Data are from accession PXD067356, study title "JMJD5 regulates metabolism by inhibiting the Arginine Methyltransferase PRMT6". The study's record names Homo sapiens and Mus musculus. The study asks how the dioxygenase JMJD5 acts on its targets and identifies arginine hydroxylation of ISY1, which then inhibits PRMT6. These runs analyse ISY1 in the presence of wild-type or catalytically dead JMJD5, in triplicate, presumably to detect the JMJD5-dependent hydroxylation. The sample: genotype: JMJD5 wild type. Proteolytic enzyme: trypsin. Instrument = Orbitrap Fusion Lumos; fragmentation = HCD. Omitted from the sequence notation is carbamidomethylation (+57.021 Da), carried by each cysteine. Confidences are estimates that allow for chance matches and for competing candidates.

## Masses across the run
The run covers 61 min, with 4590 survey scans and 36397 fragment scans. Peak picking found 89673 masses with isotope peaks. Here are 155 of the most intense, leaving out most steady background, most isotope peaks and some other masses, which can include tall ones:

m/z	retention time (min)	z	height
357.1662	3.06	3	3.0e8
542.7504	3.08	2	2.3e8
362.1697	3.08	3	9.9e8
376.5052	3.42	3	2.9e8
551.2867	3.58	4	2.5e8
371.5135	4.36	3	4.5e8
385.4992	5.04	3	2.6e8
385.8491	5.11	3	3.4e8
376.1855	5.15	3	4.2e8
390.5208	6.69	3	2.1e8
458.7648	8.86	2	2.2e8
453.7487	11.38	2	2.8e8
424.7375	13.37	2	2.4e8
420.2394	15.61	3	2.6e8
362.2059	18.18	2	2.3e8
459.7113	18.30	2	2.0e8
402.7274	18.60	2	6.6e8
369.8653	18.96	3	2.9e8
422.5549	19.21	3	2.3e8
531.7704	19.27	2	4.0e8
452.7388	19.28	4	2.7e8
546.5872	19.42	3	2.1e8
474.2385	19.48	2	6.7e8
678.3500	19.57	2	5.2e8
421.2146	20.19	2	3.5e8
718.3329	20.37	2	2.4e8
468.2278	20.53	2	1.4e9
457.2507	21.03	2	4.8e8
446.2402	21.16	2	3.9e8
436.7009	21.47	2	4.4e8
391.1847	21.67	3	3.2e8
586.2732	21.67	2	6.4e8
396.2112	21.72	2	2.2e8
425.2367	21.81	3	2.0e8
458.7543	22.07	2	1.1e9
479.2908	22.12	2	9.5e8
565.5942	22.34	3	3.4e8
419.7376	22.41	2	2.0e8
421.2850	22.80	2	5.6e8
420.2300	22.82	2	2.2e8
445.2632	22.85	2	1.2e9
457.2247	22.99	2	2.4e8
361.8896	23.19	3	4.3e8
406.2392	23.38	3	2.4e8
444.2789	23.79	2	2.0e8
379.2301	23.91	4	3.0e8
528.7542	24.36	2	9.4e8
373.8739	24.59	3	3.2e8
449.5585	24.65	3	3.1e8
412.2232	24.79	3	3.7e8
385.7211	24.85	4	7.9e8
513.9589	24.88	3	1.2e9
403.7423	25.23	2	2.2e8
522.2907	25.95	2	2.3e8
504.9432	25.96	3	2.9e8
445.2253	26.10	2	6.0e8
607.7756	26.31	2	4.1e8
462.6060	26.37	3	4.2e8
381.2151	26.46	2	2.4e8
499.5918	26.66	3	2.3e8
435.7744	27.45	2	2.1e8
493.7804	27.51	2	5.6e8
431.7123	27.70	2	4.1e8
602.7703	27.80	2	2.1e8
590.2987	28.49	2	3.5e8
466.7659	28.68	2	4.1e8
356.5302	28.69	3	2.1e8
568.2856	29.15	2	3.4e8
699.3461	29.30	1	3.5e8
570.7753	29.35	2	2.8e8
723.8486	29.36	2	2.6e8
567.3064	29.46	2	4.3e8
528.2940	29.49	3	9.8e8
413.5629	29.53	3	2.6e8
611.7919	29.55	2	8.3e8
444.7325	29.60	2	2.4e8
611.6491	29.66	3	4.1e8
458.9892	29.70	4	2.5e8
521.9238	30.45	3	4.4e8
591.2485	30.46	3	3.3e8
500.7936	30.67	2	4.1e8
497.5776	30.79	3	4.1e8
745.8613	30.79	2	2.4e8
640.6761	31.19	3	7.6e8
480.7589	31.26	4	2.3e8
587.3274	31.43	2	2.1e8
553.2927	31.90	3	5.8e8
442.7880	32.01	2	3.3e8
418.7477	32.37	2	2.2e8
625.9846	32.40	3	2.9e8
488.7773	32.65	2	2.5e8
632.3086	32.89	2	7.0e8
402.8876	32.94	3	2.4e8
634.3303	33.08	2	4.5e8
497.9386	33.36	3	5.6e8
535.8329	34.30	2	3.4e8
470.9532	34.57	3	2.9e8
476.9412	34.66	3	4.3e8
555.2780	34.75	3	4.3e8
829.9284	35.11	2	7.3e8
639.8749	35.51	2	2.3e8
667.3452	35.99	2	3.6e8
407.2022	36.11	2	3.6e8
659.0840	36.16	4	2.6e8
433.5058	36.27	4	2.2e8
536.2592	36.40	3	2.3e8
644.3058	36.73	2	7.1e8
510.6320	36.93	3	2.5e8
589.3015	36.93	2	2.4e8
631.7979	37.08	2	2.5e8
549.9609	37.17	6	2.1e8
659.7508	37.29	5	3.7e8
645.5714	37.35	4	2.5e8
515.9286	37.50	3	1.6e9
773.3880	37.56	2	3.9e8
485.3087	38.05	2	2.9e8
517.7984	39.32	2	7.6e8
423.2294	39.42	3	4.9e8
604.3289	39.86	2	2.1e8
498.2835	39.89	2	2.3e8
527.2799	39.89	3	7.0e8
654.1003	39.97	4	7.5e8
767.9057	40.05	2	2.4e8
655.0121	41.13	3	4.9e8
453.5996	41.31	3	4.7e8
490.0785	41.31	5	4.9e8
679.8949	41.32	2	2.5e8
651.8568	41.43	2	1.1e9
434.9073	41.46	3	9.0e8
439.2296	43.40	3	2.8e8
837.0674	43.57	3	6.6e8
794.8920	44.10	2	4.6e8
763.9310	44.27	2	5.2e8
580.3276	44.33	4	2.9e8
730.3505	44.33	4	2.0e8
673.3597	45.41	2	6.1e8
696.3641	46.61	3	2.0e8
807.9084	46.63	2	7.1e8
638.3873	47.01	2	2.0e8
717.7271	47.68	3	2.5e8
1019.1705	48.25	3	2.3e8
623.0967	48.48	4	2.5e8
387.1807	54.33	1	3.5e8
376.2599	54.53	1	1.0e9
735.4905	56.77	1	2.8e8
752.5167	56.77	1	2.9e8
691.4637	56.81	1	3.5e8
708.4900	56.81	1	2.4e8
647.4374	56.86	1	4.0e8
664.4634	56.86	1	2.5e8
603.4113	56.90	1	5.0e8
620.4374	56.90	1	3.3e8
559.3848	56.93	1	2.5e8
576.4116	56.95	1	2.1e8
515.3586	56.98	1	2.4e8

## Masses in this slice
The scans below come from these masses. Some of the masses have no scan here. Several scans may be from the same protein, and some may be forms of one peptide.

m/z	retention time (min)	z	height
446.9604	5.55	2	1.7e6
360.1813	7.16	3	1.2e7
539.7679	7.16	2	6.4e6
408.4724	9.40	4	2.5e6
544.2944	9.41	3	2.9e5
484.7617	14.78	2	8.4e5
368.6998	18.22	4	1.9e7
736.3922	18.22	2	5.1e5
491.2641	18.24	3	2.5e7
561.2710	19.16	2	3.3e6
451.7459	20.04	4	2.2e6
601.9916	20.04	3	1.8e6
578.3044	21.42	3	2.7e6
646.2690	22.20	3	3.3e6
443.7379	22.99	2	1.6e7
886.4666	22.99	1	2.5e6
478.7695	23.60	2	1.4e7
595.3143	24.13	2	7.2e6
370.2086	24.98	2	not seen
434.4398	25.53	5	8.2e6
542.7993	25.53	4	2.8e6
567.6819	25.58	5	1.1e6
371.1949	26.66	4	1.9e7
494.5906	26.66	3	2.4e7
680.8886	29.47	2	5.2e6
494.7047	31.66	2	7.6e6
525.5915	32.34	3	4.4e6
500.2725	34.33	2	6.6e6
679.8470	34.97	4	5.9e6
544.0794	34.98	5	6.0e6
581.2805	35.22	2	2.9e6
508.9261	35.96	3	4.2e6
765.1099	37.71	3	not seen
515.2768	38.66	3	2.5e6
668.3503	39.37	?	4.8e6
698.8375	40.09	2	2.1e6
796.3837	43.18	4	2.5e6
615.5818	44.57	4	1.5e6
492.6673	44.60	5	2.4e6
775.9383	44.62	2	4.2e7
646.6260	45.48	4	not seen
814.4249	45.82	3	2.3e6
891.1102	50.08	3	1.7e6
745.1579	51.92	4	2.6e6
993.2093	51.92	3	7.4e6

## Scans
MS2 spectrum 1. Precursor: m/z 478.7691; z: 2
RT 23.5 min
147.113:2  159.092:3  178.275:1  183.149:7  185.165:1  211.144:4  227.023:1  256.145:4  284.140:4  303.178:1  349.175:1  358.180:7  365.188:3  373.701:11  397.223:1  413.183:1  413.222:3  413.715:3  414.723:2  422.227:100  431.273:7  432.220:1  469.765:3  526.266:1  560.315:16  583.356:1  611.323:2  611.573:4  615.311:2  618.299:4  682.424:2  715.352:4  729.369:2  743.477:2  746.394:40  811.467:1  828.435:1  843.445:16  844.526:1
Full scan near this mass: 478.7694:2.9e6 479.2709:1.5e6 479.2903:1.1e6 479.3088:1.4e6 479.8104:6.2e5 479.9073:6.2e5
Ranked matches:
- LPWEQRK | 99%
Source protein: Tubulin monoglutamylase TTLL4 (TTLL4, Q14679)
Peak assignments:
  147.113 y1
  431.273 y3
  560.315 y4
  746.394 y5
  373.701 y5++
  843.445 y6
  422.227 y6++
  211.144 b2
  397.223 b3
  526.266 b4
  729.369 y5-NH3
  365.188 y5-NH3++
  413.222 y6-H2O++
  413.715 y6-NH3++
  183.149 a2
  469.765 prec-H2O++
  256.145 internal-PW-CO
  284.140 internal-PW
  413.183 internal-PWE
  159.092 imm(W)

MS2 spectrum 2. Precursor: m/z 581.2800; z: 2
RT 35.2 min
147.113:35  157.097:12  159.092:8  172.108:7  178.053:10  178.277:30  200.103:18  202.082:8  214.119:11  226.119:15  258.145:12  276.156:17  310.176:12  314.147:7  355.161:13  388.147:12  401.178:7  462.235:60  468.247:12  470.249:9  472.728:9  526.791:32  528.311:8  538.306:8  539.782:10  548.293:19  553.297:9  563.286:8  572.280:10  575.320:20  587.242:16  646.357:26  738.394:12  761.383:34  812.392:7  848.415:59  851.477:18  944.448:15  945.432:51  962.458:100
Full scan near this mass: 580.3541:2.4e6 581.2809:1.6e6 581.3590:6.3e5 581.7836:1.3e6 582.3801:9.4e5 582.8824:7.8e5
Ranked matches:
- [Carbamyl]-GVNSDAIWEK | 85%
Source protein: Tubulin monoglutamylase TTLL4 (TTLL4, Q14679)
Peak assignments:
  147.113 y1
  276.156 y2
  462.235 y3
  575.320 y4
  646.357 y5
  761.383 y6
  848.415 y7
  962.458 y8
  200.103 b2
  314.147 b3
  401.178 b4
  587.242 b6
  258.145 y2-H2O
  944.448 y8-H2O
  945.432 y8-NH3
  472.728 y8-H2O++
  172.108 a2
  572.280 prec-H2O++
  202.082 internal-NS
  214.119 internal-VN
  388.147 internal-NSDA
  159.092 imm(W)

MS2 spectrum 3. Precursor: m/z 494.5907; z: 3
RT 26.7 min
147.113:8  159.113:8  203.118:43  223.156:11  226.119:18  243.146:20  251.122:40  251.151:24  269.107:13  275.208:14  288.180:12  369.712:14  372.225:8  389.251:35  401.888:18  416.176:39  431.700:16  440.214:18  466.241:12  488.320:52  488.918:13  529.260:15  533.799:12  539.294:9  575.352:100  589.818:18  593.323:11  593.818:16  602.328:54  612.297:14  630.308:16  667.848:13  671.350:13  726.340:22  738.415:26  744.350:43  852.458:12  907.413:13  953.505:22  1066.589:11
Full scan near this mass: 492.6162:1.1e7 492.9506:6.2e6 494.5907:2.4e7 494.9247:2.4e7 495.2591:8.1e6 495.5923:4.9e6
Ranked matches:
- FMHLTNYSVNKK | 99%
Source protein: Tubulin monoglutamylase TTLL4 (TTLL4, Q14679) (or a close relative)
Peak assignments:
  147.113 y1
  275.208 y2
  389.251 y3
  488.320 y4
  575.352 y5
  288.180 y5++
  738.415 y6
  369.712 y6++
  852.458 y7
  953.505 y8
  1066.589 y9
  533.799 y9++
  602.328 y10++
  401.888 y10+++
  667.848 y11++
  416.176 b3
  529.260 b4
  630.308 b5
  744.350 b6
  907.413 b7
  372.225 y3-NH3
  593.323 y10-H2O++
  593.818 y10-NH3++
  612.297 b5-H2O
  726.340 b6-H2O
  251.122 a2
  488.918 prec-NH3+++
  223.156 internal-HL-CO
  243.146 internal-NK
  251.151 internal-HL
  269.107 internal-MH
  466.241 internal-HLTN

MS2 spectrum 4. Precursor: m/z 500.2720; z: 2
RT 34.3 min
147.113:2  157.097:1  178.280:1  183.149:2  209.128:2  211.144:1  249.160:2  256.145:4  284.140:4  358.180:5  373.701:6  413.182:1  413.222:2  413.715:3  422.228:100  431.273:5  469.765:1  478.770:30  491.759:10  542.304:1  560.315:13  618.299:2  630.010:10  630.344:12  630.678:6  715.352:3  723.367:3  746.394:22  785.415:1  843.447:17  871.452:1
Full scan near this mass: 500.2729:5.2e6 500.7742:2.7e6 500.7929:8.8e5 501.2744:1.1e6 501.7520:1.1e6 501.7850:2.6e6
Compared with scan 1, the neutral mass is about 43.01 Da heavier. Shared peaks include scan 1's y1, y3, y4, y5, y5++, y6 and y6++.
Ranked matches:
- [Carbamyl]-LPWEQRK | 90%
Source protein: Tubulin monoglutamylase TTLL4 (TTLL4, Q14679)
Peak assignments:
  147.113 y1
  431.273 y3
  560.315 y4
  746.394 y5
  373.701 y5++
  843.447 y6
  422.228 y6++
  157.097 b1
  542.304 y4-H2O
  413.222 y6-H2O++
  413.715 y6-NH3++
  491.759 prec-NH3++
  256.145 internal-PW-CO
  284.140 internal-PW
  413.182 internal-PWE

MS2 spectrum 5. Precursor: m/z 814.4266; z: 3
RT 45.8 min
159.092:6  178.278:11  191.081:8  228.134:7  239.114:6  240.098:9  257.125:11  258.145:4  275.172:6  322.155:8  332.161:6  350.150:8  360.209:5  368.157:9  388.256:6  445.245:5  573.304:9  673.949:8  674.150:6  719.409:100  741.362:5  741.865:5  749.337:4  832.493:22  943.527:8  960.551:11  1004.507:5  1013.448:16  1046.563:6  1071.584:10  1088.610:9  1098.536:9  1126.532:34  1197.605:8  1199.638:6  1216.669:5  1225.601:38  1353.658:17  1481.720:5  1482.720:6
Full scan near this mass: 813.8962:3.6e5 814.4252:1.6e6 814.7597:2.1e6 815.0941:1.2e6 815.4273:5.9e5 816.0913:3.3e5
Ranked matches:
- YWDQRYTIVQQQIPSFLQK | 99%
Source protein: Gamma-tubulin complex component 2 (TUBGCP2, Q9BSJ2)
Peak assignments:
  275.172 y2
  388.256 y3
  719.409 y6
  360.209 y6++
  832.493 y7
  960.551 y8
  1088.610 y9
  1216.669 y10
  1046.563 y17++
  350.150 b2
  749.337 b5
  1013.448 b7
  1126.532 b8
  1225.601 b9
  1353.658 b10
  1481.720 b11
  741.362 b11++
  258.145 y2-NH3
  943.527 y8-NH3
  1071.584 y9-NH3
  1199.638 y10-NH3
  322.155 a2
  1098.536 a8
  1197.605 a9
  228.134 internal-VQ
  257.125 internal-QQ
  332.161 internal-PSF
  445.245 internal-IPSF
  573.304 internal-PSFLQ
  159.092 imm(W)
  741.865 b11++ iso1
  1482.720 b11 iso1

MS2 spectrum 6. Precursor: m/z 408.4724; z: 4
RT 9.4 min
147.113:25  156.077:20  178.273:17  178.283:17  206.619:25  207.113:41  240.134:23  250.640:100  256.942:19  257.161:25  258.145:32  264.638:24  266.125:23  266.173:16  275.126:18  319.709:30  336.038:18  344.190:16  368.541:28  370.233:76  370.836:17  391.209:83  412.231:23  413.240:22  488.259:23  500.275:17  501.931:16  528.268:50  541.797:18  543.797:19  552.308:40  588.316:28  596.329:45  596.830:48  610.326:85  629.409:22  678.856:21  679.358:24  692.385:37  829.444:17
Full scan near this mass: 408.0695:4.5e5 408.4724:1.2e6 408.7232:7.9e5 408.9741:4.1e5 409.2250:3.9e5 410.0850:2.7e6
Ranked matches:
- SFRHPSRLTHHQK | 99%
Source protein: Zinc finger protein 566 (ZNF566, Q969W8)
Peak assignments:
  147.113 y1
  412.231 y3
  206.619 y3++
  552.308 y9++
  368.541 y9+++
  391.209 b3
  528.268 b4
  264.638 b4++
  541.797 b9++
  610.326 b10++
  678.856 b11++
  257.161 y2-H2O
  258.145 y2-NH3
  543.797 y9-NH3++
  207.113 a2
  500.275 a4
  266.125 internal-HQ
  275.126 internal-HH
  692.385 internal-PSRLTH
  679.358 b11++ iso1

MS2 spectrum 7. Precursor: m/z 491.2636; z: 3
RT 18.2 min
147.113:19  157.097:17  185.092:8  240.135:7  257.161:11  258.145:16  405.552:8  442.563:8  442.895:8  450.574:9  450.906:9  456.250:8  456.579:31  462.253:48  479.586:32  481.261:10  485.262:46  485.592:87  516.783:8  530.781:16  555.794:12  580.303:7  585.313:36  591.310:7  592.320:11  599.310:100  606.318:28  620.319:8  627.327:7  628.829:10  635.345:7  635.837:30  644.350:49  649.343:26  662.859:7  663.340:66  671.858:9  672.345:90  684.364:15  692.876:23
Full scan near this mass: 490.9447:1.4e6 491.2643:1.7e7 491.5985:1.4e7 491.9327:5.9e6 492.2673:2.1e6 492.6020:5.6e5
Ranked matches:
- SPSFRSIREHQK | 90%
Source protein: Tubulin monoglutamylase TTLL4 (TTLL4, Q14679)
Peak assignments:
  147.113 y1
  644.350 y10++
  692.876 y11++
  462.253 y11+++
  185.092 b2
  530.781 b9++
  599.310 b10++
  663.340 b11++
  257.161 y2-H2O
  258.145 y2-NH3
  592.320 y9-NH3++
  635.345 y10-H2O++
  635.837 y10-NH3++
  684.364 y11-NH3++
  157.097 a2
  485.262 prec-H2O+++
  485.592 prec-NH3+++

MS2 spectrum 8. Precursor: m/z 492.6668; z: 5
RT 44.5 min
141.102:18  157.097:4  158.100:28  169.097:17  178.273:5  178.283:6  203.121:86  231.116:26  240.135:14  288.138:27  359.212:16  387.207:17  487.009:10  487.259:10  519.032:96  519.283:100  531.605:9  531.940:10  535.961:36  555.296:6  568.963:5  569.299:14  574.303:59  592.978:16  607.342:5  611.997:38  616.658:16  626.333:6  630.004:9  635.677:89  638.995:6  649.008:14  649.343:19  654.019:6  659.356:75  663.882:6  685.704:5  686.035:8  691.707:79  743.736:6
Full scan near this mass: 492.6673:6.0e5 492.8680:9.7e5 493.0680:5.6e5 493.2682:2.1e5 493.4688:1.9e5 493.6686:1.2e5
Ranked matches:
- MVGVPAALDMMLTGRSIRADRAK | 90%
Source protein: Trifunctional enzyme subunit alpha, mitochondrial (HADHA, P40939)
Peak assignments:
  535.961 y14+++
  574.303 y15+++
  611.997 y16+++
  635.677 y17+++
  659.356 y18+++
  691.707 y19+++
  743.736 y21+++
  231.116 b2
  288.138 b3
  387.207 b4
  555.296 b6
  626.333 b7
  607.342 y11-NH3++
  663.882 y12-NH3++
  203.121 a2
  359.212 a4
  141.102 internal-PA-CO
  157.097 internal-VG
  169.097 internal-PA
  240.135 internal-PAA

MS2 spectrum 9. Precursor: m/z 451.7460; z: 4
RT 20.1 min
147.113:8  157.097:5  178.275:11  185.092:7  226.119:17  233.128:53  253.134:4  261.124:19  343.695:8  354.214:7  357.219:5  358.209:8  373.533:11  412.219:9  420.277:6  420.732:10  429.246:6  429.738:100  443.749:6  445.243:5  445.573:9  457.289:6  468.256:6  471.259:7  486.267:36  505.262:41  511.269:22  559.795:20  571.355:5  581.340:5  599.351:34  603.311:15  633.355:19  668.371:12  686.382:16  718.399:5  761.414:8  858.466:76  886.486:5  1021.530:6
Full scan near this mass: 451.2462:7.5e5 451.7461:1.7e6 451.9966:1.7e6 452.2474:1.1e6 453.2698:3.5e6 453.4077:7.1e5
Ranked matches:
- KTQAGLSPYPQKPSSSK | 99%
Source protein: Tubulin monoglutamylase TTLL4 (TTLL4, Q14679)
Peak assignments:
  147.113 y1
  505.262 y5
  253.134 y5++
  633.355 y6
  761.414 y7
  858.466 y8
  429.738 y8++
  1021.530 y9
  511.269 y9++
  559.795 y10++
  373.533 y10+++
  603.311 y11++
  358.209 b3
  429.246 b4
  486.267 b5
  599.351 b6
  686.382 b7
  343.695 b7++
  420.732 y8-H2O++
  412.219 b4-NH3
  468.256 b5-H2O
  581.340 b6-H2O
  668.371 b7-H2O
  571.355 a6
  157.097 internal-SP-CO
  185.092 internal-SP
  226.119 internal-PQ
  233.128 internal-PY-CO
  261.124 internal-PY
  354.214 internal-PQK

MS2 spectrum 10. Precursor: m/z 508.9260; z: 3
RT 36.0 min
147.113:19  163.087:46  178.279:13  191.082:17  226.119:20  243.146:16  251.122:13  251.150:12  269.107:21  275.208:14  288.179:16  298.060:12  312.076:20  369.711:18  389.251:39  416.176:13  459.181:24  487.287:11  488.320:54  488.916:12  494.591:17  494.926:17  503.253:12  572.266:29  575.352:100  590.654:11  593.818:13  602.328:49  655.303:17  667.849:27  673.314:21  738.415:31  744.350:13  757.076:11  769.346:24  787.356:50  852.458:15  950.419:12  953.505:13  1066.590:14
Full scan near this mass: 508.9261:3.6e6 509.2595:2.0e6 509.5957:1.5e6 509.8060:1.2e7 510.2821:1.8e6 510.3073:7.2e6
Compared with scan 3, the neutral mass is about 43.01 Da heavier. The peaks in common include that scan's y5++, y6, y6++, y7, y8, y9, y10++ and y11++. Shifted by that mass: that scan's b3 to 459.181, b4 to 572.266, b5 to 673.314, b6 to 787.356, b7 to 950.419.
Ranked matches:
- [Carbamyl]-FMHLTNYSVNKK | 90%
Source protein: Tubulin monoglutamylase TTLL4 (TTLL4, Q14679) (or a close relative)
Peak assignments:
  147.113 y1
  275.208 y2
  389.251 y3
  488.320 y4
  575.352 y5
  288.179 y5++
  738.415 y6
  369.711 y6++
  852.458 y7
  953.505 y8
  1066.590 y9
  602.328 y10++
  667.849 y11++
  191.082 b1
  459.181 b3
  572.266 b4
  673.314 b5
  787.356 b6
  950.419 b7
  593.818 y10-NH3++
  655.303 b5-H2O
  769.346 b6-H2O
  163.087 a1
  503.253 prec-NH3+++
  243.146 internal-NK
  251.150 internal-HL
  269.107 internal-MH

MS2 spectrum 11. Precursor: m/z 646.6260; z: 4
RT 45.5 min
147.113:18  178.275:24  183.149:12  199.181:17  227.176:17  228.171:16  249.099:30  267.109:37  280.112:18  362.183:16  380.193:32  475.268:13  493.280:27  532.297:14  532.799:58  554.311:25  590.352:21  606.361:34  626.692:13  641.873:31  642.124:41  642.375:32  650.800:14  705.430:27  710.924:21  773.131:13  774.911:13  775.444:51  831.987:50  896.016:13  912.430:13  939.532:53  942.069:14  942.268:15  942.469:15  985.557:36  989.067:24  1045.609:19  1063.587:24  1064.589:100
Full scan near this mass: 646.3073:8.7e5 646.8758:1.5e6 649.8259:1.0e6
Ranked matches:
- EHLILVSQLEQLHRQGLLSLQK isolated at M+1 | 99%
Source protein: Gamma-tubulin complex component 2 (TUBGCP2, Q9BSJ2)
Peak assignments:
  147.113 y1
  590.352 y10++
  710.924 y12++
  775.444 y13++
  831.987 y14++
  896.016 y15++
  939.532 y16++
  626.692 y16+++
  989.067 y17++
  1045.609 y18++
  267.109 b2
  380.193 b3
  493.280 b4
  606.361 b5
  705.430 b6
  249.099 b2-H2O
  362.183 b3-H2O
  475.268 b4-H2O
  641.873 prec-H2O++++
  642.124 prec-NH3++++
  199.181 internal-LI-CO
  227.176 internal-LI
  642.375 prec-NH3++++ iso1

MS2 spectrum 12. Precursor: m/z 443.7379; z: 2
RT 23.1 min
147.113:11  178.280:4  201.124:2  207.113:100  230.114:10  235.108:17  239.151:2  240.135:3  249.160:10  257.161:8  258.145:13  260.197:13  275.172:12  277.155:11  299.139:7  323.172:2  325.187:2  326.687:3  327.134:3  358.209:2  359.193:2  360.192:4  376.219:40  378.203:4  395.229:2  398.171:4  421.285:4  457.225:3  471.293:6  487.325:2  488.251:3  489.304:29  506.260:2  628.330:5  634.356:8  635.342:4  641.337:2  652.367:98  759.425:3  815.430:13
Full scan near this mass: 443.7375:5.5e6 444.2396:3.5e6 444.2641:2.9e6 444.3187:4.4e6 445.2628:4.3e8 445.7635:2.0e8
Ranked matches:
- AYYLTQK | 99%
Source protein: Tubulin monoglutamylase TTLL4 (TTLL4, Q14679)
Peak assignments:
  147.113 y1
  275.172 y2
  376.219 y3
  489.304 y4
  652.367 y5
  326.687 y5++
  815.430 y6
  235.108 b2
  398.171 b3
  257.161 y2-H2O
  258.145 y2-NH3
  358.209 y3-H2O
  359.193 y3-NH3
  471.293 y4-H2O
  634.356 y5-H2O
  635.342 y5-NH3
  207.113 a2
  230.114 internal-TQ
  249.160 internal-YL-CO
  277.155 internal-YL
  299.139 internal-YY-CO
  327.134 internal-YY
  360.192 internal-YLT-H2O
  378.203 internal-YLT
  506.260 internal-YLTQ

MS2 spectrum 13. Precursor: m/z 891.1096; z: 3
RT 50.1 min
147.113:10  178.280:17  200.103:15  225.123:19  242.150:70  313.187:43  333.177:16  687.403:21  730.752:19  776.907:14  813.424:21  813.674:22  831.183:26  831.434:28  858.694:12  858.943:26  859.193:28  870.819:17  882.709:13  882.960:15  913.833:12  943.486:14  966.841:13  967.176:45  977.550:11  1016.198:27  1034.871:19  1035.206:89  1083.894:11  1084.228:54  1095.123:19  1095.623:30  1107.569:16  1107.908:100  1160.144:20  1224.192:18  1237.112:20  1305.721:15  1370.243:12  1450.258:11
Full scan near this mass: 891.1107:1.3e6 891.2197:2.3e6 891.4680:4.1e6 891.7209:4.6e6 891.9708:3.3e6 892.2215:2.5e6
Ranked matches:
- AQSSQDAVSSMNLFDLGGQYLRVGK | 60%
Source protein: Poly(U)-binding-splicing factor PUF60 (PUF60, Q9UHX1), if the peptide is right
Peak assignments:
  147.113 y1
  977.550 y9
  200.103 b2

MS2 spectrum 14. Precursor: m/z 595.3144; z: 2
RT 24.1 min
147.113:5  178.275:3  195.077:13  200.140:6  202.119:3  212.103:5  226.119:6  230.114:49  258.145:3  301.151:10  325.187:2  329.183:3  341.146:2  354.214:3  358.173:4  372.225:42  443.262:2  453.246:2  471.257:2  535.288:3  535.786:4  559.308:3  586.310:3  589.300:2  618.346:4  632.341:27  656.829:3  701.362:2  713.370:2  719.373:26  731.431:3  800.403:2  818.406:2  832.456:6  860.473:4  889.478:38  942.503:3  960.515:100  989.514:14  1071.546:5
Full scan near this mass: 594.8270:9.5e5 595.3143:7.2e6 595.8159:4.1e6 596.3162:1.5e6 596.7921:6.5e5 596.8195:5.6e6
Ranked matches:
- TQAGLSPYPQK | 99%
Source protein: Tubulin monoglutamylase TTLL4 (TTLL4, Q14679)
Peak assignments:
  147.113 y1
  372.225 y3
  535.288 y4
  632.341 y5
  719.373 y6
  832.456 y7
  889.478 y8
  960.515 y9
  230.114 b2
  301.151 b3
  358.173 b4
  471.257 b5
  818.406 b8
  258.145 y2-NH3
  354.214 y3-H2O
  701.362 y6-H2O
  942.503 y9-H2O
  1071.546 y10-NH3
  535.786 y10-H2O++
  212.103 b2-H2O
  341.146 b4-NH3
  453.246 b5-H2O
  202.119 a2
  443.262 a5
  586.310 prec-H2O++
  226.119 internal-PQ
  329.183 internal-AGLS

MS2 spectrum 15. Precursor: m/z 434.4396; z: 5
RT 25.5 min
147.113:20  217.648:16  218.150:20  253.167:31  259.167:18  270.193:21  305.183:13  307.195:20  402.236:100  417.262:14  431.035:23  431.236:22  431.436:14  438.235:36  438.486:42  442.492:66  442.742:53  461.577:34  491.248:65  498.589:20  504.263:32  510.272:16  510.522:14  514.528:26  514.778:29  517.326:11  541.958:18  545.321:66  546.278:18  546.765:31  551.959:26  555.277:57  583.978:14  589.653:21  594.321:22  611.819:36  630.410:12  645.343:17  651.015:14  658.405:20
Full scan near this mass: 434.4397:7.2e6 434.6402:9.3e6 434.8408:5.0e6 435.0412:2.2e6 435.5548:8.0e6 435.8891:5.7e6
Ranked matches:
- IRFQLQHERLSRSDPSAK | 99%
Source protein: Mitochondrial thiamine pyrophosphate carrier (SLC25A19, Q9HC21)
Peak assignments:
  147.113 y1
  218.150 y2
  305.183 y3
  402.236 y4
  461.577 y12+++
  504.263 y13+++
  541.958 y14+++
  270.193 b2
  417.262 b3
  545.321 b4
  658.405 b5
  589.653 b14+++
  651.015 b16+++
  253.167 b2-NH3
  517.326 a4
  630.410 a5
  431.035 prec-NH3^5
  431.236 prec-NH3^5 iso1
  431.436 prec-NH3^5 iso2

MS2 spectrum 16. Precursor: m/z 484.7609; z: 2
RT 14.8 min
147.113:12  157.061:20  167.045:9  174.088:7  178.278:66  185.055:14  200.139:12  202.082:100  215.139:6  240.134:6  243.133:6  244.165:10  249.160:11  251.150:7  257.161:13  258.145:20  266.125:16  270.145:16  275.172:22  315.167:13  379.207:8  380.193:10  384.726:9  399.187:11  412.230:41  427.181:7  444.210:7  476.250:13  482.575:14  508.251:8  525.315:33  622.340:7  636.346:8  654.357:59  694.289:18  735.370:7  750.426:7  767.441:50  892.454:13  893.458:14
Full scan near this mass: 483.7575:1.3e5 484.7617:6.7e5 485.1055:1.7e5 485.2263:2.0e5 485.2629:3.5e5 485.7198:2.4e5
Ranked matches:
- SNLEIHQK | 99%
Source protein: Zinc finger protein 761 (ZNF761, Q86XN6) (or a close relative)
Peak assignments:
  147.113 y1
  275.172 y2
  412.230 y3
  525.315 y4
  654.357 y5
  767.441 y6
  202.082 b2
  315.167 b3
  444.210 b4
  257.161 y2-H2O
  258.145 y2-NH3
  636.346 y5-H2O
  185.055 b2-NH3
  427.181 b4-NH3
  174.088 a2
  476.250 prec-NH3++
  215.139 internal-LE-CO
  243.133 internal-LE
  251.150 internal-IH
  266.125 internal-HQ
  379.207 internal-IHQ
  380.193 internal-EIH
  508.251 internal-EIHQ

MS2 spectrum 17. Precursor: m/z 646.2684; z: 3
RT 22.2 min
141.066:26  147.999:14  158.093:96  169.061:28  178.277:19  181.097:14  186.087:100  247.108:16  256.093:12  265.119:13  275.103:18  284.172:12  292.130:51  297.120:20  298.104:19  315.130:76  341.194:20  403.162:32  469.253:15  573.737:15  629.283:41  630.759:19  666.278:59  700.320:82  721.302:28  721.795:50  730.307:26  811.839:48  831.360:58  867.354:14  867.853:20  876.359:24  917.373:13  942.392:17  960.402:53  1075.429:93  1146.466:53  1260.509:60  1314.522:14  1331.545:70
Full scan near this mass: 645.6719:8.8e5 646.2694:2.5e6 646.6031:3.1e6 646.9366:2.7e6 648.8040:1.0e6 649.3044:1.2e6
Ranked matches:
- NAEYQANADEMACQGHK | 99%
Source protein: Tubulin monoglutamylase TTLL4 (TTLL4, Q14679)
Peak assignments:
  284.172 y2
  341.194 y3
  469.253 y4
  629.283 y5
  700.320 y6
  831.360 y7
  960.402 y8
  1075.429 y9
  1146.466 y10
  573.737 y10++
  1260.509 y11
  630.759 y11++
  1331.545 y12
  666.278 y12++
  730.307 y13++
  811.839 y14++
  876.359 y15++
  186.087 b2
  315.130 b3
  942.392 y8-H2O
  1314.522 y12-NH3
  721.302 y13-H2O++
  721.795 y13-NH3++
  867.354 y15-H2O++
  867.853 y15-NH3++
  169.061 b2-NH3
  297.120 b3-H2O
  298.104 b3-NH3
  158.093 a2
  292.130 internal-YQ

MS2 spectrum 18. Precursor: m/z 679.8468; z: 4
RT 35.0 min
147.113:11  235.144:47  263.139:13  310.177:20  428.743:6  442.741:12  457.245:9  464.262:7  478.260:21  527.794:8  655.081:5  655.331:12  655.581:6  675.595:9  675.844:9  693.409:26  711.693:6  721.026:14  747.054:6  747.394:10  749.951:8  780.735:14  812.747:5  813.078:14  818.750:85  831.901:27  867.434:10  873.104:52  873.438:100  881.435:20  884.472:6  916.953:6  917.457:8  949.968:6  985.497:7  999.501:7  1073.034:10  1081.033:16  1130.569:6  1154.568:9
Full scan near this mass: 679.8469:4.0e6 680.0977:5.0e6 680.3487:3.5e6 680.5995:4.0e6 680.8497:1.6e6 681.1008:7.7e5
Ranked matches:
- VYNTLRHAVGTMYRSEGPQVFYK | 99%
Source protein: Mitochondrial thiamine pyrophosphate carrier (SLC25A19, Q9HC21)
Peak assignments:
  147.113 y1
  310.177 y2
  457.245 y3
  831.901 y14++
  881.435 y15++
  916.953 y16++
  747.054 y19+++
  780.735 y20+++
  818.750 y21+++
  873.104 y22+++
  655.081 y22++++
  263.139 b2
  884.472 b7
  442.741 b7++
  478.260 b8++
  527.794 b9++
  1081.033 b19++
  721.026 b19+++
  1130.569 b20++
  235.144 a2
  675.595 prec-NH3++++
  655.331 y22++++ iso1
  655.581 y22++++ iso2
  675.844 prec-NH3++++ iso1
  747.394 y19+++ iso1
  873.438 y22+++ iso1
  917.457 y16++ iso1

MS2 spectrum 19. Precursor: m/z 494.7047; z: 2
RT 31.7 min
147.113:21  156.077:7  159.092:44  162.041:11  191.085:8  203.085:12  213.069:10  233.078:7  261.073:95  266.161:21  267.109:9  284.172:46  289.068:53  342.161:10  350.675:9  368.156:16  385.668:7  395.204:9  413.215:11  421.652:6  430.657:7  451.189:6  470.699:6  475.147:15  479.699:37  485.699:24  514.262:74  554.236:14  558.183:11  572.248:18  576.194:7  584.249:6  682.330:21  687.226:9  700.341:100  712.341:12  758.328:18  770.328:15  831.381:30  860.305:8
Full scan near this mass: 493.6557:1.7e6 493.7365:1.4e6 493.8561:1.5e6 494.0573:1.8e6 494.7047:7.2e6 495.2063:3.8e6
Ranked matches: no reliable match

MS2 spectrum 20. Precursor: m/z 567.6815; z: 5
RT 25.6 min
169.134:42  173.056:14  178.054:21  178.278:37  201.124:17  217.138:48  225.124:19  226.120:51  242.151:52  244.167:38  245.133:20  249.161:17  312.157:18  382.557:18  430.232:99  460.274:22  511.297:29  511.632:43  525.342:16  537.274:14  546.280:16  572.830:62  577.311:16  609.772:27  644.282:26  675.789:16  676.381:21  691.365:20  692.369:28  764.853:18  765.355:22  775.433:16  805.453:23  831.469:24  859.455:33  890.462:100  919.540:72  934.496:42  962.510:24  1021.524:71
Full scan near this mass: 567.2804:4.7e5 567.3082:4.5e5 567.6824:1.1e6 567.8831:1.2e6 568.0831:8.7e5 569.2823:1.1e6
Ranked matches:
- IQPVSWHHSGGTGDCAPQPVDHKVPK | 60%
Source protein: Tubulin monoglutamylase TTLL4 (TTLL4, Q14679), if the peptide is right
Peak assignments:
  244.167 y2
  919.540 y8
  460.274 y8++
  572.830 y10++
  242.151 b2
  805.453 y7-NH3
  225.124 b2-NH3
  312.157 internal-PVD
  577.311 internal-PVDHK
  676.381 internal-PVDHKV

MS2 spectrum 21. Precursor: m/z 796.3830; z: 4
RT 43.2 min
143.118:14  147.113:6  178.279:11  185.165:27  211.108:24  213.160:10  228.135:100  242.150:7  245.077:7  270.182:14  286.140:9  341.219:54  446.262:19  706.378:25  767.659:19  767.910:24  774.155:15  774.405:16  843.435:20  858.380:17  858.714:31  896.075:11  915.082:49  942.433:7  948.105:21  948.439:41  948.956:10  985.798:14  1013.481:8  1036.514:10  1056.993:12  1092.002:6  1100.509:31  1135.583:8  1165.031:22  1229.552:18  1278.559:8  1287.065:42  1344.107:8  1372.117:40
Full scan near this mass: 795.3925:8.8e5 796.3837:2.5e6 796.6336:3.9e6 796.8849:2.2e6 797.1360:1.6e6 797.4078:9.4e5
Ranked matches:
- VQLVGLDEESSEFICRNTFDHPYPTTK | 99%
Source protein: DDB1- and CUL4-associated factor 7 (DCAF7, P61962)
Peak assignments:
  147.113 y1
  446.262 y4
  706.378 y6
  843.435 y7
  948.956 y15++
  1013.481 y16++
  1056.993 y17++
  1100.509 y18++
  1165.031 y19++
  1229.552 y20++
  1287.065 y21++
  858.380 y21+++
  896.075 y22+++
  1372.117 y23++
  915.082 y23+++
  948.105 y24+++
  985.798 y25+++
  228.135 b2
  341.219 b3
  1092.002 y18-NH3++
  1278.559 y21-NH3++
  211.108 b2-NH3
  185.165 internal-LV-CO
  213.160 internal-LV
  242.150 internal-QL
  245.077 internal-DE
  270.182 internal-LVG
  286.140 internal-GLD
  858.714 y21+++ iso1
  948.439 y24+++ iso1

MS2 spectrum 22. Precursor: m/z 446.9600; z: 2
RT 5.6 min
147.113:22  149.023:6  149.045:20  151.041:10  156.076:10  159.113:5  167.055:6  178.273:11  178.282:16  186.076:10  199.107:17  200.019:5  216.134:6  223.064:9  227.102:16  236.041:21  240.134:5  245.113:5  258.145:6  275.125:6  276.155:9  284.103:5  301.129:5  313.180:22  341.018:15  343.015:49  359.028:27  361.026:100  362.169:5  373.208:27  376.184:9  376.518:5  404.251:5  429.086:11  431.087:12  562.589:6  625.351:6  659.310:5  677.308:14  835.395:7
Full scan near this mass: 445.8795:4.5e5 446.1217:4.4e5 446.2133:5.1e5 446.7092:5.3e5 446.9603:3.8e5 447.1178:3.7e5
Ranked matches: not identified

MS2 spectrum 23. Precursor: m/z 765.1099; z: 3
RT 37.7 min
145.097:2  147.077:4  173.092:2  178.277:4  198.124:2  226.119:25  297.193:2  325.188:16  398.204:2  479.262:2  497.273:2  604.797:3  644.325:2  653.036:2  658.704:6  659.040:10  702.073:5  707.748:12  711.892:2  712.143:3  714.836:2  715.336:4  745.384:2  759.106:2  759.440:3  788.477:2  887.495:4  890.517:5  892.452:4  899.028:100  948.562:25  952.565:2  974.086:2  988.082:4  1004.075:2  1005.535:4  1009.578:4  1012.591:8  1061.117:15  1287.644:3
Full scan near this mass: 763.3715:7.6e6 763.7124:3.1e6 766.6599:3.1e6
Ranked matches:
- ATPQVPVLRGPPAPAPRVAVTAQ | 90%
Source protein: Gamma-tubulin complex component 2 (TUBGCP2, Q9BSJ2)
Peak assignments:
  147.077 y1
  1009.578 y10
  899.028 y18++
  948.562 y19++
  1012.591 y20++
  1061.117 y21++
  707.748 y21+++
  173.092 b2
  398.204 b4
  497.273 b5
  988.082 b20++
  890.517 y18-NH3++
  1004.075 y20-NH3++
  479.262 b5-H2O
  145.097 a2
  759.106 prec-H2O+++
  759.440 prec-NH3+++
  198.124 internal-PQ-CO
  226.119 internal-PQ
  325.188 internal-PQV

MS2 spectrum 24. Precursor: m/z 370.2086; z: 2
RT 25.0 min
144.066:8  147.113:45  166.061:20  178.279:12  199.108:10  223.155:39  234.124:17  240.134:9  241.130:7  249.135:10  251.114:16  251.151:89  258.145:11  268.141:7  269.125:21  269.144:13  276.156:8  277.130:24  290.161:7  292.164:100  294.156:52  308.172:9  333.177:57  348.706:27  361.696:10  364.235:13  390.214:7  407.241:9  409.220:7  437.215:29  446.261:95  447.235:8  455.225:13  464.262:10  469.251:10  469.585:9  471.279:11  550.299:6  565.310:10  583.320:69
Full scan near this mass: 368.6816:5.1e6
Ranked matches:
- VGHLADK | 85%
Source protein: BAH and coiled-coil domain-containing protein 1 (BAHCC1, Q9P281)
Peak assignments:
  147.113 y1
  333.177 y3
  446.261 y4
  583.320 y5
  292.164 y5++
  294.156 b3
  407.241 b4
  565.310 y5-H2O
  361.696 prec-NH3++
  223.155 internal-HL-CO
  251.151 internal-HL
  308.172 internal-GHL
  437.215 internal-HLAD

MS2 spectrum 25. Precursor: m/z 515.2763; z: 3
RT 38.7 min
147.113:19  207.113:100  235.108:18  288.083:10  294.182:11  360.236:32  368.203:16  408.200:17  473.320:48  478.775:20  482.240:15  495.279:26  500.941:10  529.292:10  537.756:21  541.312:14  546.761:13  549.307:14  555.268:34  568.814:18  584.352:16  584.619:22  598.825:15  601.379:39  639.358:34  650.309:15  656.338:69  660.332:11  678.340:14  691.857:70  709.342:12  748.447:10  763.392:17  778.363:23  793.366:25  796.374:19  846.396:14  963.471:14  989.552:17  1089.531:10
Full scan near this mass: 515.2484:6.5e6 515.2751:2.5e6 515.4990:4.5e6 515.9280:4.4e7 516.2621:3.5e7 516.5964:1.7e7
Ranked matches:
- [Carbamyl]-LNHFPGSFQIGRK | 85%
Source protein: Tubulin monoglutamylase TTLL4 (TTLL4, Q14679)
Peak assignments:
  147.113 y1
  360.236 y3
  473.320 y4
  601.379 y5
  748.447 y6
  989.552 y9
  495.279 y9++
  568.814 y10++
  408.200 b3
  555.268 b4
  709.342 b6
  796.374 b7
  584.352 y5-NH3
  778.363 b7-H2O

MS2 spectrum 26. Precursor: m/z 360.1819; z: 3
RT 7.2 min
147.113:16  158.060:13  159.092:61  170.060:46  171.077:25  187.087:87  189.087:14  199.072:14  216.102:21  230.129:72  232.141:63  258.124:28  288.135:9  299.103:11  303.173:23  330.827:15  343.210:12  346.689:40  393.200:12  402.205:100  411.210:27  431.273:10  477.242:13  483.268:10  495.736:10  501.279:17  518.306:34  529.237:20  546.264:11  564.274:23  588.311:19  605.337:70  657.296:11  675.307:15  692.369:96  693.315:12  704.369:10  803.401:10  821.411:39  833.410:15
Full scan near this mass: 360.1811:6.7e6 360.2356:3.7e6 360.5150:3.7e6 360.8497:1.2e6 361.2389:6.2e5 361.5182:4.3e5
Ranked matches:
- AWESSSRQK | 99%
Source protein: Tubulin monoglutamylase TTLL4 (TTLL4, Q14679)
Peak assignments:
  147.113 y1
  431.273 y3
  518.306 y4
  605.337 y5
  303.173 y5++
  692.369 y6
  346.689 y6++
  821.411 y7
  411.210 y7++
  258.124 b2
  501.279 y4-NH3
  588.311 y5-NH3
  803.401 y7-H2O
  402.205 y7-H2O++
  495.736 y8-NH3++
  230.129 a2
  159.092 imm(W)

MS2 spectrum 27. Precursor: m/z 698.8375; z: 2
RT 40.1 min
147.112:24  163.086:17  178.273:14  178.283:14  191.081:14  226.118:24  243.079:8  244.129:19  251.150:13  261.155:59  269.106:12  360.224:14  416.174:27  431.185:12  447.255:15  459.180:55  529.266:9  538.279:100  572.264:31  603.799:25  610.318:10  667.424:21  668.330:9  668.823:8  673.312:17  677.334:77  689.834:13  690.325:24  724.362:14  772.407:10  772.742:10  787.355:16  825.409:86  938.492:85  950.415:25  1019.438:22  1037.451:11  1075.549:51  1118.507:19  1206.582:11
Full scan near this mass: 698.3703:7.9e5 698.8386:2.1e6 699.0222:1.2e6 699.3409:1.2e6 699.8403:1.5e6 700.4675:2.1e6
Compared with scan 10, the neutral mass is about 128.10 Da lighter. Shared peaks include scan 10's b1, b3, b4, b5, b6, b7 and y1. Shifted by that mass: that scan's y3 to 261.155 (y2 here), y4 to 360.224 (y3 here), y5 to 447.255 (y4 here), y6 to 610.318 (y5 here), y7 to 724.362 (y6 here).
Ranked matches:
- [Carbamyl]-FMHLTNYSVNK | 90%
Source protein: Tubulin monoglutamylase TTLL4 (TTLL4, Q14679) (or a close relative)
Peak assignments:
  147.112 y1
  261.155 y2
  360.224 y3
  447.255 y4
  610.318 y5
  724.362 y6
  825.409 y7
  938.492 y8
  1075.549 y9
  538.279 y9++
  1206.582 y10
  603.799 y10++
  191.081 b1
  459.180 b3
  572.264 b4
  673.312 b5
  787.355 b6
  950.415 b7
  1037.451 b8
  244.129 y2-NH3
  1019.438 b8-H2O
  1118.507 b9-H2O
  163.086 a1
  431.185 a3
  689.834 prec-H2O++
  690.325 prec-NH3++
  251.150 internal-HL
  269.106 internal-MH

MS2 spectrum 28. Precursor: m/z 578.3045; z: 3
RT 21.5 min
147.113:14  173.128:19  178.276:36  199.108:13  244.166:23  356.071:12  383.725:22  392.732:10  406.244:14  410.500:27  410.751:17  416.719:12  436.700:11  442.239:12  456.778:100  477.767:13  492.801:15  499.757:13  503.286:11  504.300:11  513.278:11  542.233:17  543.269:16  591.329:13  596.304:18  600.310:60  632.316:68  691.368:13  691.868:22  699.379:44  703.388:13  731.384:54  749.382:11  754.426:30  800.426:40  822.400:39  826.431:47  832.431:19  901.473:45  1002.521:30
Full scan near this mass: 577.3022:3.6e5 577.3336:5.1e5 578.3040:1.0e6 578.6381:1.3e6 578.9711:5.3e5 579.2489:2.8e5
Ranked matches:
- NRTPYVTTTVSAHSAK | 99%
Source protein: Gamma-tubulin complex component 2 (TUBGCP2, Q9BSJ2)
Peak assignments:
  147.113 y1
  442.239 y4
  513.278 y5
  600.310 y6
  699.379 y7
  800.426 y8
  901.473 y9
  1002.521 y10
  632.316 b5
  731.384 b6
  832.431 b7
  416.719 b7++
  749.382 b14-H2O++
  703.388 a6
  199.108 internal-TP

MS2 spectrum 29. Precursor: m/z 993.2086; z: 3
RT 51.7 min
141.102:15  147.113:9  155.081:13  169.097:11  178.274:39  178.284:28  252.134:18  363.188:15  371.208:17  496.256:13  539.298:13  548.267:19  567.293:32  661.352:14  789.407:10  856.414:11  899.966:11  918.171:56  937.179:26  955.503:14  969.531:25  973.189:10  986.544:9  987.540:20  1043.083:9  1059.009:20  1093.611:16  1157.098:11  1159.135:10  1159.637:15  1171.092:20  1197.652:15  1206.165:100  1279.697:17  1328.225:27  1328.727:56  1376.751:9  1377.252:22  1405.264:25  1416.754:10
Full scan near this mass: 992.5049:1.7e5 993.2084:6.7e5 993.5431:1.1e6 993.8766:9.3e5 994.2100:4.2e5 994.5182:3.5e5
Ranked matches:
- APGPPFPQTLGIANVATRLSSIQLGQSEK | 90%
Source protein: Tubulin monoglutamylase TTLL4 (TTLL4, Q14679)
Peak assignments:
  147.113 y1
  363.188 y3
  548.267 y5
  661.352 y6
  789.407 y7
  986.544 y19++
  1043.083 y20++
  1093.611 y21++
  1206.165 y23++
  1279.697 y24++
  1328.225 y25++
  1376.751 y26++
  918.171 y26+++
  1405.264 y27++
  937.179 y27+++
  969.531 y28+++
  169.097 b2
  567.293 b6
  1159.135 b23++
  1328.727 y12-NH3
  1197.652 y23-NH3++
  141.102 a2
  539.298 a6
  987.540 prec-NH3+++
  155.081 internal-PG
  252.134 internal-PGP
  496.256 internal-PGPPF
  1159.637 b23++ iso1
  1377.252 y26++ iso1

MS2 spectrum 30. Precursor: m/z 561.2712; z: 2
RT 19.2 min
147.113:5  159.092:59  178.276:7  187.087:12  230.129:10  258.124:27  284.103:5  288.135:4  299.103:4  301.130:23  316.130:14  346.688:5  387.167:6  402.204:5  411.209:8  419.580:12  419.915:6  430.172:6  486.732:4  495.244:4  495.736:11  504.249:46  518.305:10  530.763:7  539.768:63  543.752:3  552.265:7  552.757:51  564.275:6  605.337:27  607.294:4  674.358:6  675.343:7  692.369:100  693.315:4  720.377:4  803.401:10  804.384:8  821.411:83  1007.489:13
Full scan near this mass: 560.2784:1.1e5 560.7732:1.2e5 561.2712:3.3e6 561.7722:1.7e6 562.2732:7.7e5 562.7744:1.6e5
Relative to scan 26, this peptide measures about 43.00 Da heavier. Shared peaks include scan 26's y1, y4, y5, y6, y6++, y7 and y7++. Shifted by that mass: scan 26's b2 to 301.130.
Ranked matches:
- [Carbamyl]-AWESSSRQK | 70%
Source protein: Tubulin monoglutamylase TTLL4 (TTLL4, Q14679), if the peptide is right
Peak assignments:
  147.113 y1
  518.305 y4
  605.337 y5
  692.369 y6
  346.688 y6++
  821.411 y7
  411.209 y7++
  1007.489 y8
  504.249 y8++
  301.130 b2
  430.172 b3
  674.358 y6-H2O
  675.343 y6-NH3
  803.401 y7-H2O
  804.384 y7-NH3
  402.204 y7-H2O++
  495.244 y8-H2O++
  495.736 y8-NH3++
  552.265 prec-H2O++
  552.757 prec-NH3++
  288.135 internal-WE-CO
  316.130 internal-WE
  159.092 imm(W)

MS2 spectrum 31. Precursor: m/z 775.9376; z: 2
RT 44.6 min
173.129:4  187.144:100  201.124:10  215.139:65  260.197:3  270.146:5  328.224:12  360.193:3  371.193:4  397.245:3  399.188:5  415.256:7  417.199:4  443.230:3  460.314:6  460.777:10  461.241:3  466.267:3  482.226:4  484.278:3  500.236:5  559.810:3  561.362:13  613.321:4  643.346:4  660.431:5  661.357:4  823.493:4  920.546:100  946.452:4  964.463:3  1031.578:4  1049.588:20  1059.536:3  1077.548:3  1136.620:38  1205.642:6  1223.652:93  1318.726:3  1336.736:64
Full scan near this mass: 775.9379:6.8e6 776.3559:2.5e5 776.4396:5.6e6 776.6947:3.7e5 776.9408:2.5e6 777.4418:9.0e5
Ranked matches:
- TIISSEPYVTSLLK | 99%
Source protein: Tubulin monoglutamylase TTLL4 (TTLL4, Q14679)
Peak assignments:
  260.197 y2
  460.314 y4
  561.362 y5
  660.431 y6
  823.493 y7
  920.546 y8
  460.777 y8++
  1049.588 y9
  1136.620 y10
  1223.652 y11
  1336.736 y12
  215.139 b2
  328.224 b3
  415.256 b4
  1031.578 y9-H2O
  559.810 y10-H2O++
  1205.642 y11-H2O
  1318.726 y12-H2O
  397.245 b4-H2O
  484.278 b5-H2O
  613.321 b6-H2O
  187.144 a2
  173.129 internal-IS-CO
  201.124 internal-IS
  360.193 internal-PYV
  417.199 internal-ISSE
  461.241 internal-PYVT
  661.357 internal-PYVTSL

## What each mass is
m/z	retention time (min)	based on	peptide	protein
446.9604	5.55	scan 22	unknown	-
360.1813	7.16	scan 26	AWESSSRQK	TTLL4
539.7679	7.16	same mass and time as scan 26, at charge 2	AWESSSRQK	TTLL4
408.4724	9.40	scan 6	SFRHPSRLTHHQK	ZNF566
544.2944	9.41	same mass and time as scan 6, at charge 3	SFRHPSRLTHHQK	ZNF566
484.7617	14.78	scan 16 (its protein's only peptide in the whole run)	SNLEIHQK	ZNF761 (or a close relative) (rests on one peptide)
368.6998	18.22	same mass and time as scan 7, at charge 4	SPSFRSIREHQK	TTLL4
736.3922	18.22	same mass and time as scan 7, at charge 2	SPSFRSIREHQK	TTLL4
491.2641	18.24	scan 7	SPSFRSIREHQK	TTLL4
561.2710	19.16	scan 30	[Carbamyl]-AWESSSRQK (uncertain)	TTLL4, if the peptide is right
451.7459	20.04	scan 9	KTQAGLSPYPQKPSSSK	TTLL4
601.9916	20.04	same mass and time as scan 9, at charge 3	KTQAGLSPYPQKPSSSK	TTLL4
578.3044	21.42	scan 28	NRTPYVTTTVSAHSAK	TUBGCP2
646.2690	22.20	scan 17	NAEYQANADEMACQGHK	TTLL4
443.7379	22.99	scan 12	AYYLTQK	TTLL4
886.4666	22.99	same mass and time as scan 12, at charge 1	AYYLTQK	TTLL4
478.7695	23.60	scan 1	LPWEQRK	TTLL4
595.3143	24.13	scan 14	TQAGLSPYPQK	TTLL4
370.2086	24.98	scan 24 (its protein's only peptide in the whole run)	VGHLADK	BAHCC1 (rests on one peptide)
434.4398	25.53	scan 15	IRFQLQHERLSRSDPSAK	SLC25A19
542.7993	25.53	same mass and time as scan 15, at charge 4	IRFQLQHERLSRSDPSAK	SLC25A19
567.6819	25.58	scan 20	IQPVSWHHSGGTGDCAPQPVDHKVPK (uncertain)	TTLL4, if the peptide is right
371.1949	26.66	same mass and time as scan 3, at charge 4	FMHLTNYSVNKK	TTLL4 (or a close relative)
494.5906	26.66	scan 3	FMHLTNYSVNKK	TTLL4 (or a close relative)
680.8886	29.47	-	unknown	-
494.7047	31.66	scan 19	unknown	-
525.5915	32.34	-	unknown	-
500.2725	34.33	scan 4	[Carbamyl]-LPWEQRK	TTLL4
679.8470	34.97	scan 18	VYNTLRHAVGTMYRSEGPQVFYK	SLC25A19
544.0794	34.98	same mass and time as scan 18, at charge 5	VYNTLRHAVGTMYRSEGPQVFYK	SLC25A19
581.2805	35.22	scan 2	[Carbamyl]-GVNSDAIWEK	TTLL4
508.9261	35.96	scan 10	[Carbamyl]-FMHLTNYSVNKK	TTLL4 (or a close relative)
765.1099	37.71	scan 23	ATPQVPVLRGPPAPAPRVAVTAQ	TUBGCP2
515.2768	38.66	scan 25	[Carbamyl]-LNHFPGSFQIGRK	TTLL4
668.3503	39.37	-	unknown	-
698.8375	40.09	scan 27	[Carbamyl]-FMHLTNYSVNK	TTLL4 (or a close relative)
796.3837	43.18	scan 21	VQLVGLDEESSEFICRNTFDHPYPTTK	DCAF7
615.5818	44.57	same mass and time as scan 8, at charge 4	MVGVPAALDMMLTGRSIRADRAK	HADHA
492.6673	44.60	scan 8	MVGVPAALDMMLTGRSIRADRAK	HADHA
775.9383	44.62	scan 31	TIISSEPYVTSLLK	TTLL4
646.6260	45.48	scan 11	EHLILVSQLEQLHRQGLLSLQK isolated at M+1	TUBGCP2
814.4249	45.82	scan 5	YWDQRYTIVQQQIPSFLQK	TUBGCP2
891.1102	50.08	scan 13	AQSSQDAVSSMNLFDLGGQYLRVGK (uncertain)	PUF60, if the peptide is right
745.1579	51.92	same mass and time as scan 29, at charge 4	APGPPFPQTLGIANVATRLSSIQLGQSEK	TTLL4
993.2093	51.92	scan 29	APGPPFPQTLGIANVATRLSSIQLGQSEK	TTLL4

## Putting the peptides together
- Scans 1, 2, 3, 4, 7, 9, 10, 12, 14, 17, 25, 26, 27, 29 and 31: 13 peptides of Tubulin monoglutamylase TTLL4 (TTLL4, Q14679). These scans cover residues 451-479, 599-605, 647-671, 709-717, 805-833, 847-856, 864-877, 982-988 and 1137-1153 of its 1199 residues. 2 of the peptides could also come from a close relative. Scans 20 and 30 may belong here too.
- Scans 5, 11, 23 and 28: 4 peptides of Gamma-tubulin complex component 2 (TUBGCP2, Q9BSJ2). These scans cover residues 35-50, 302-323, 427-445 and 880-902 of its 902 residues.
- Scans 15 and 18: 2 peptides of Mitochondrial thiamine pyrophosphate carrier (SLC25A19, Q9HC21). These scans cover residues 41-58 and 154-176 of its 320 residues.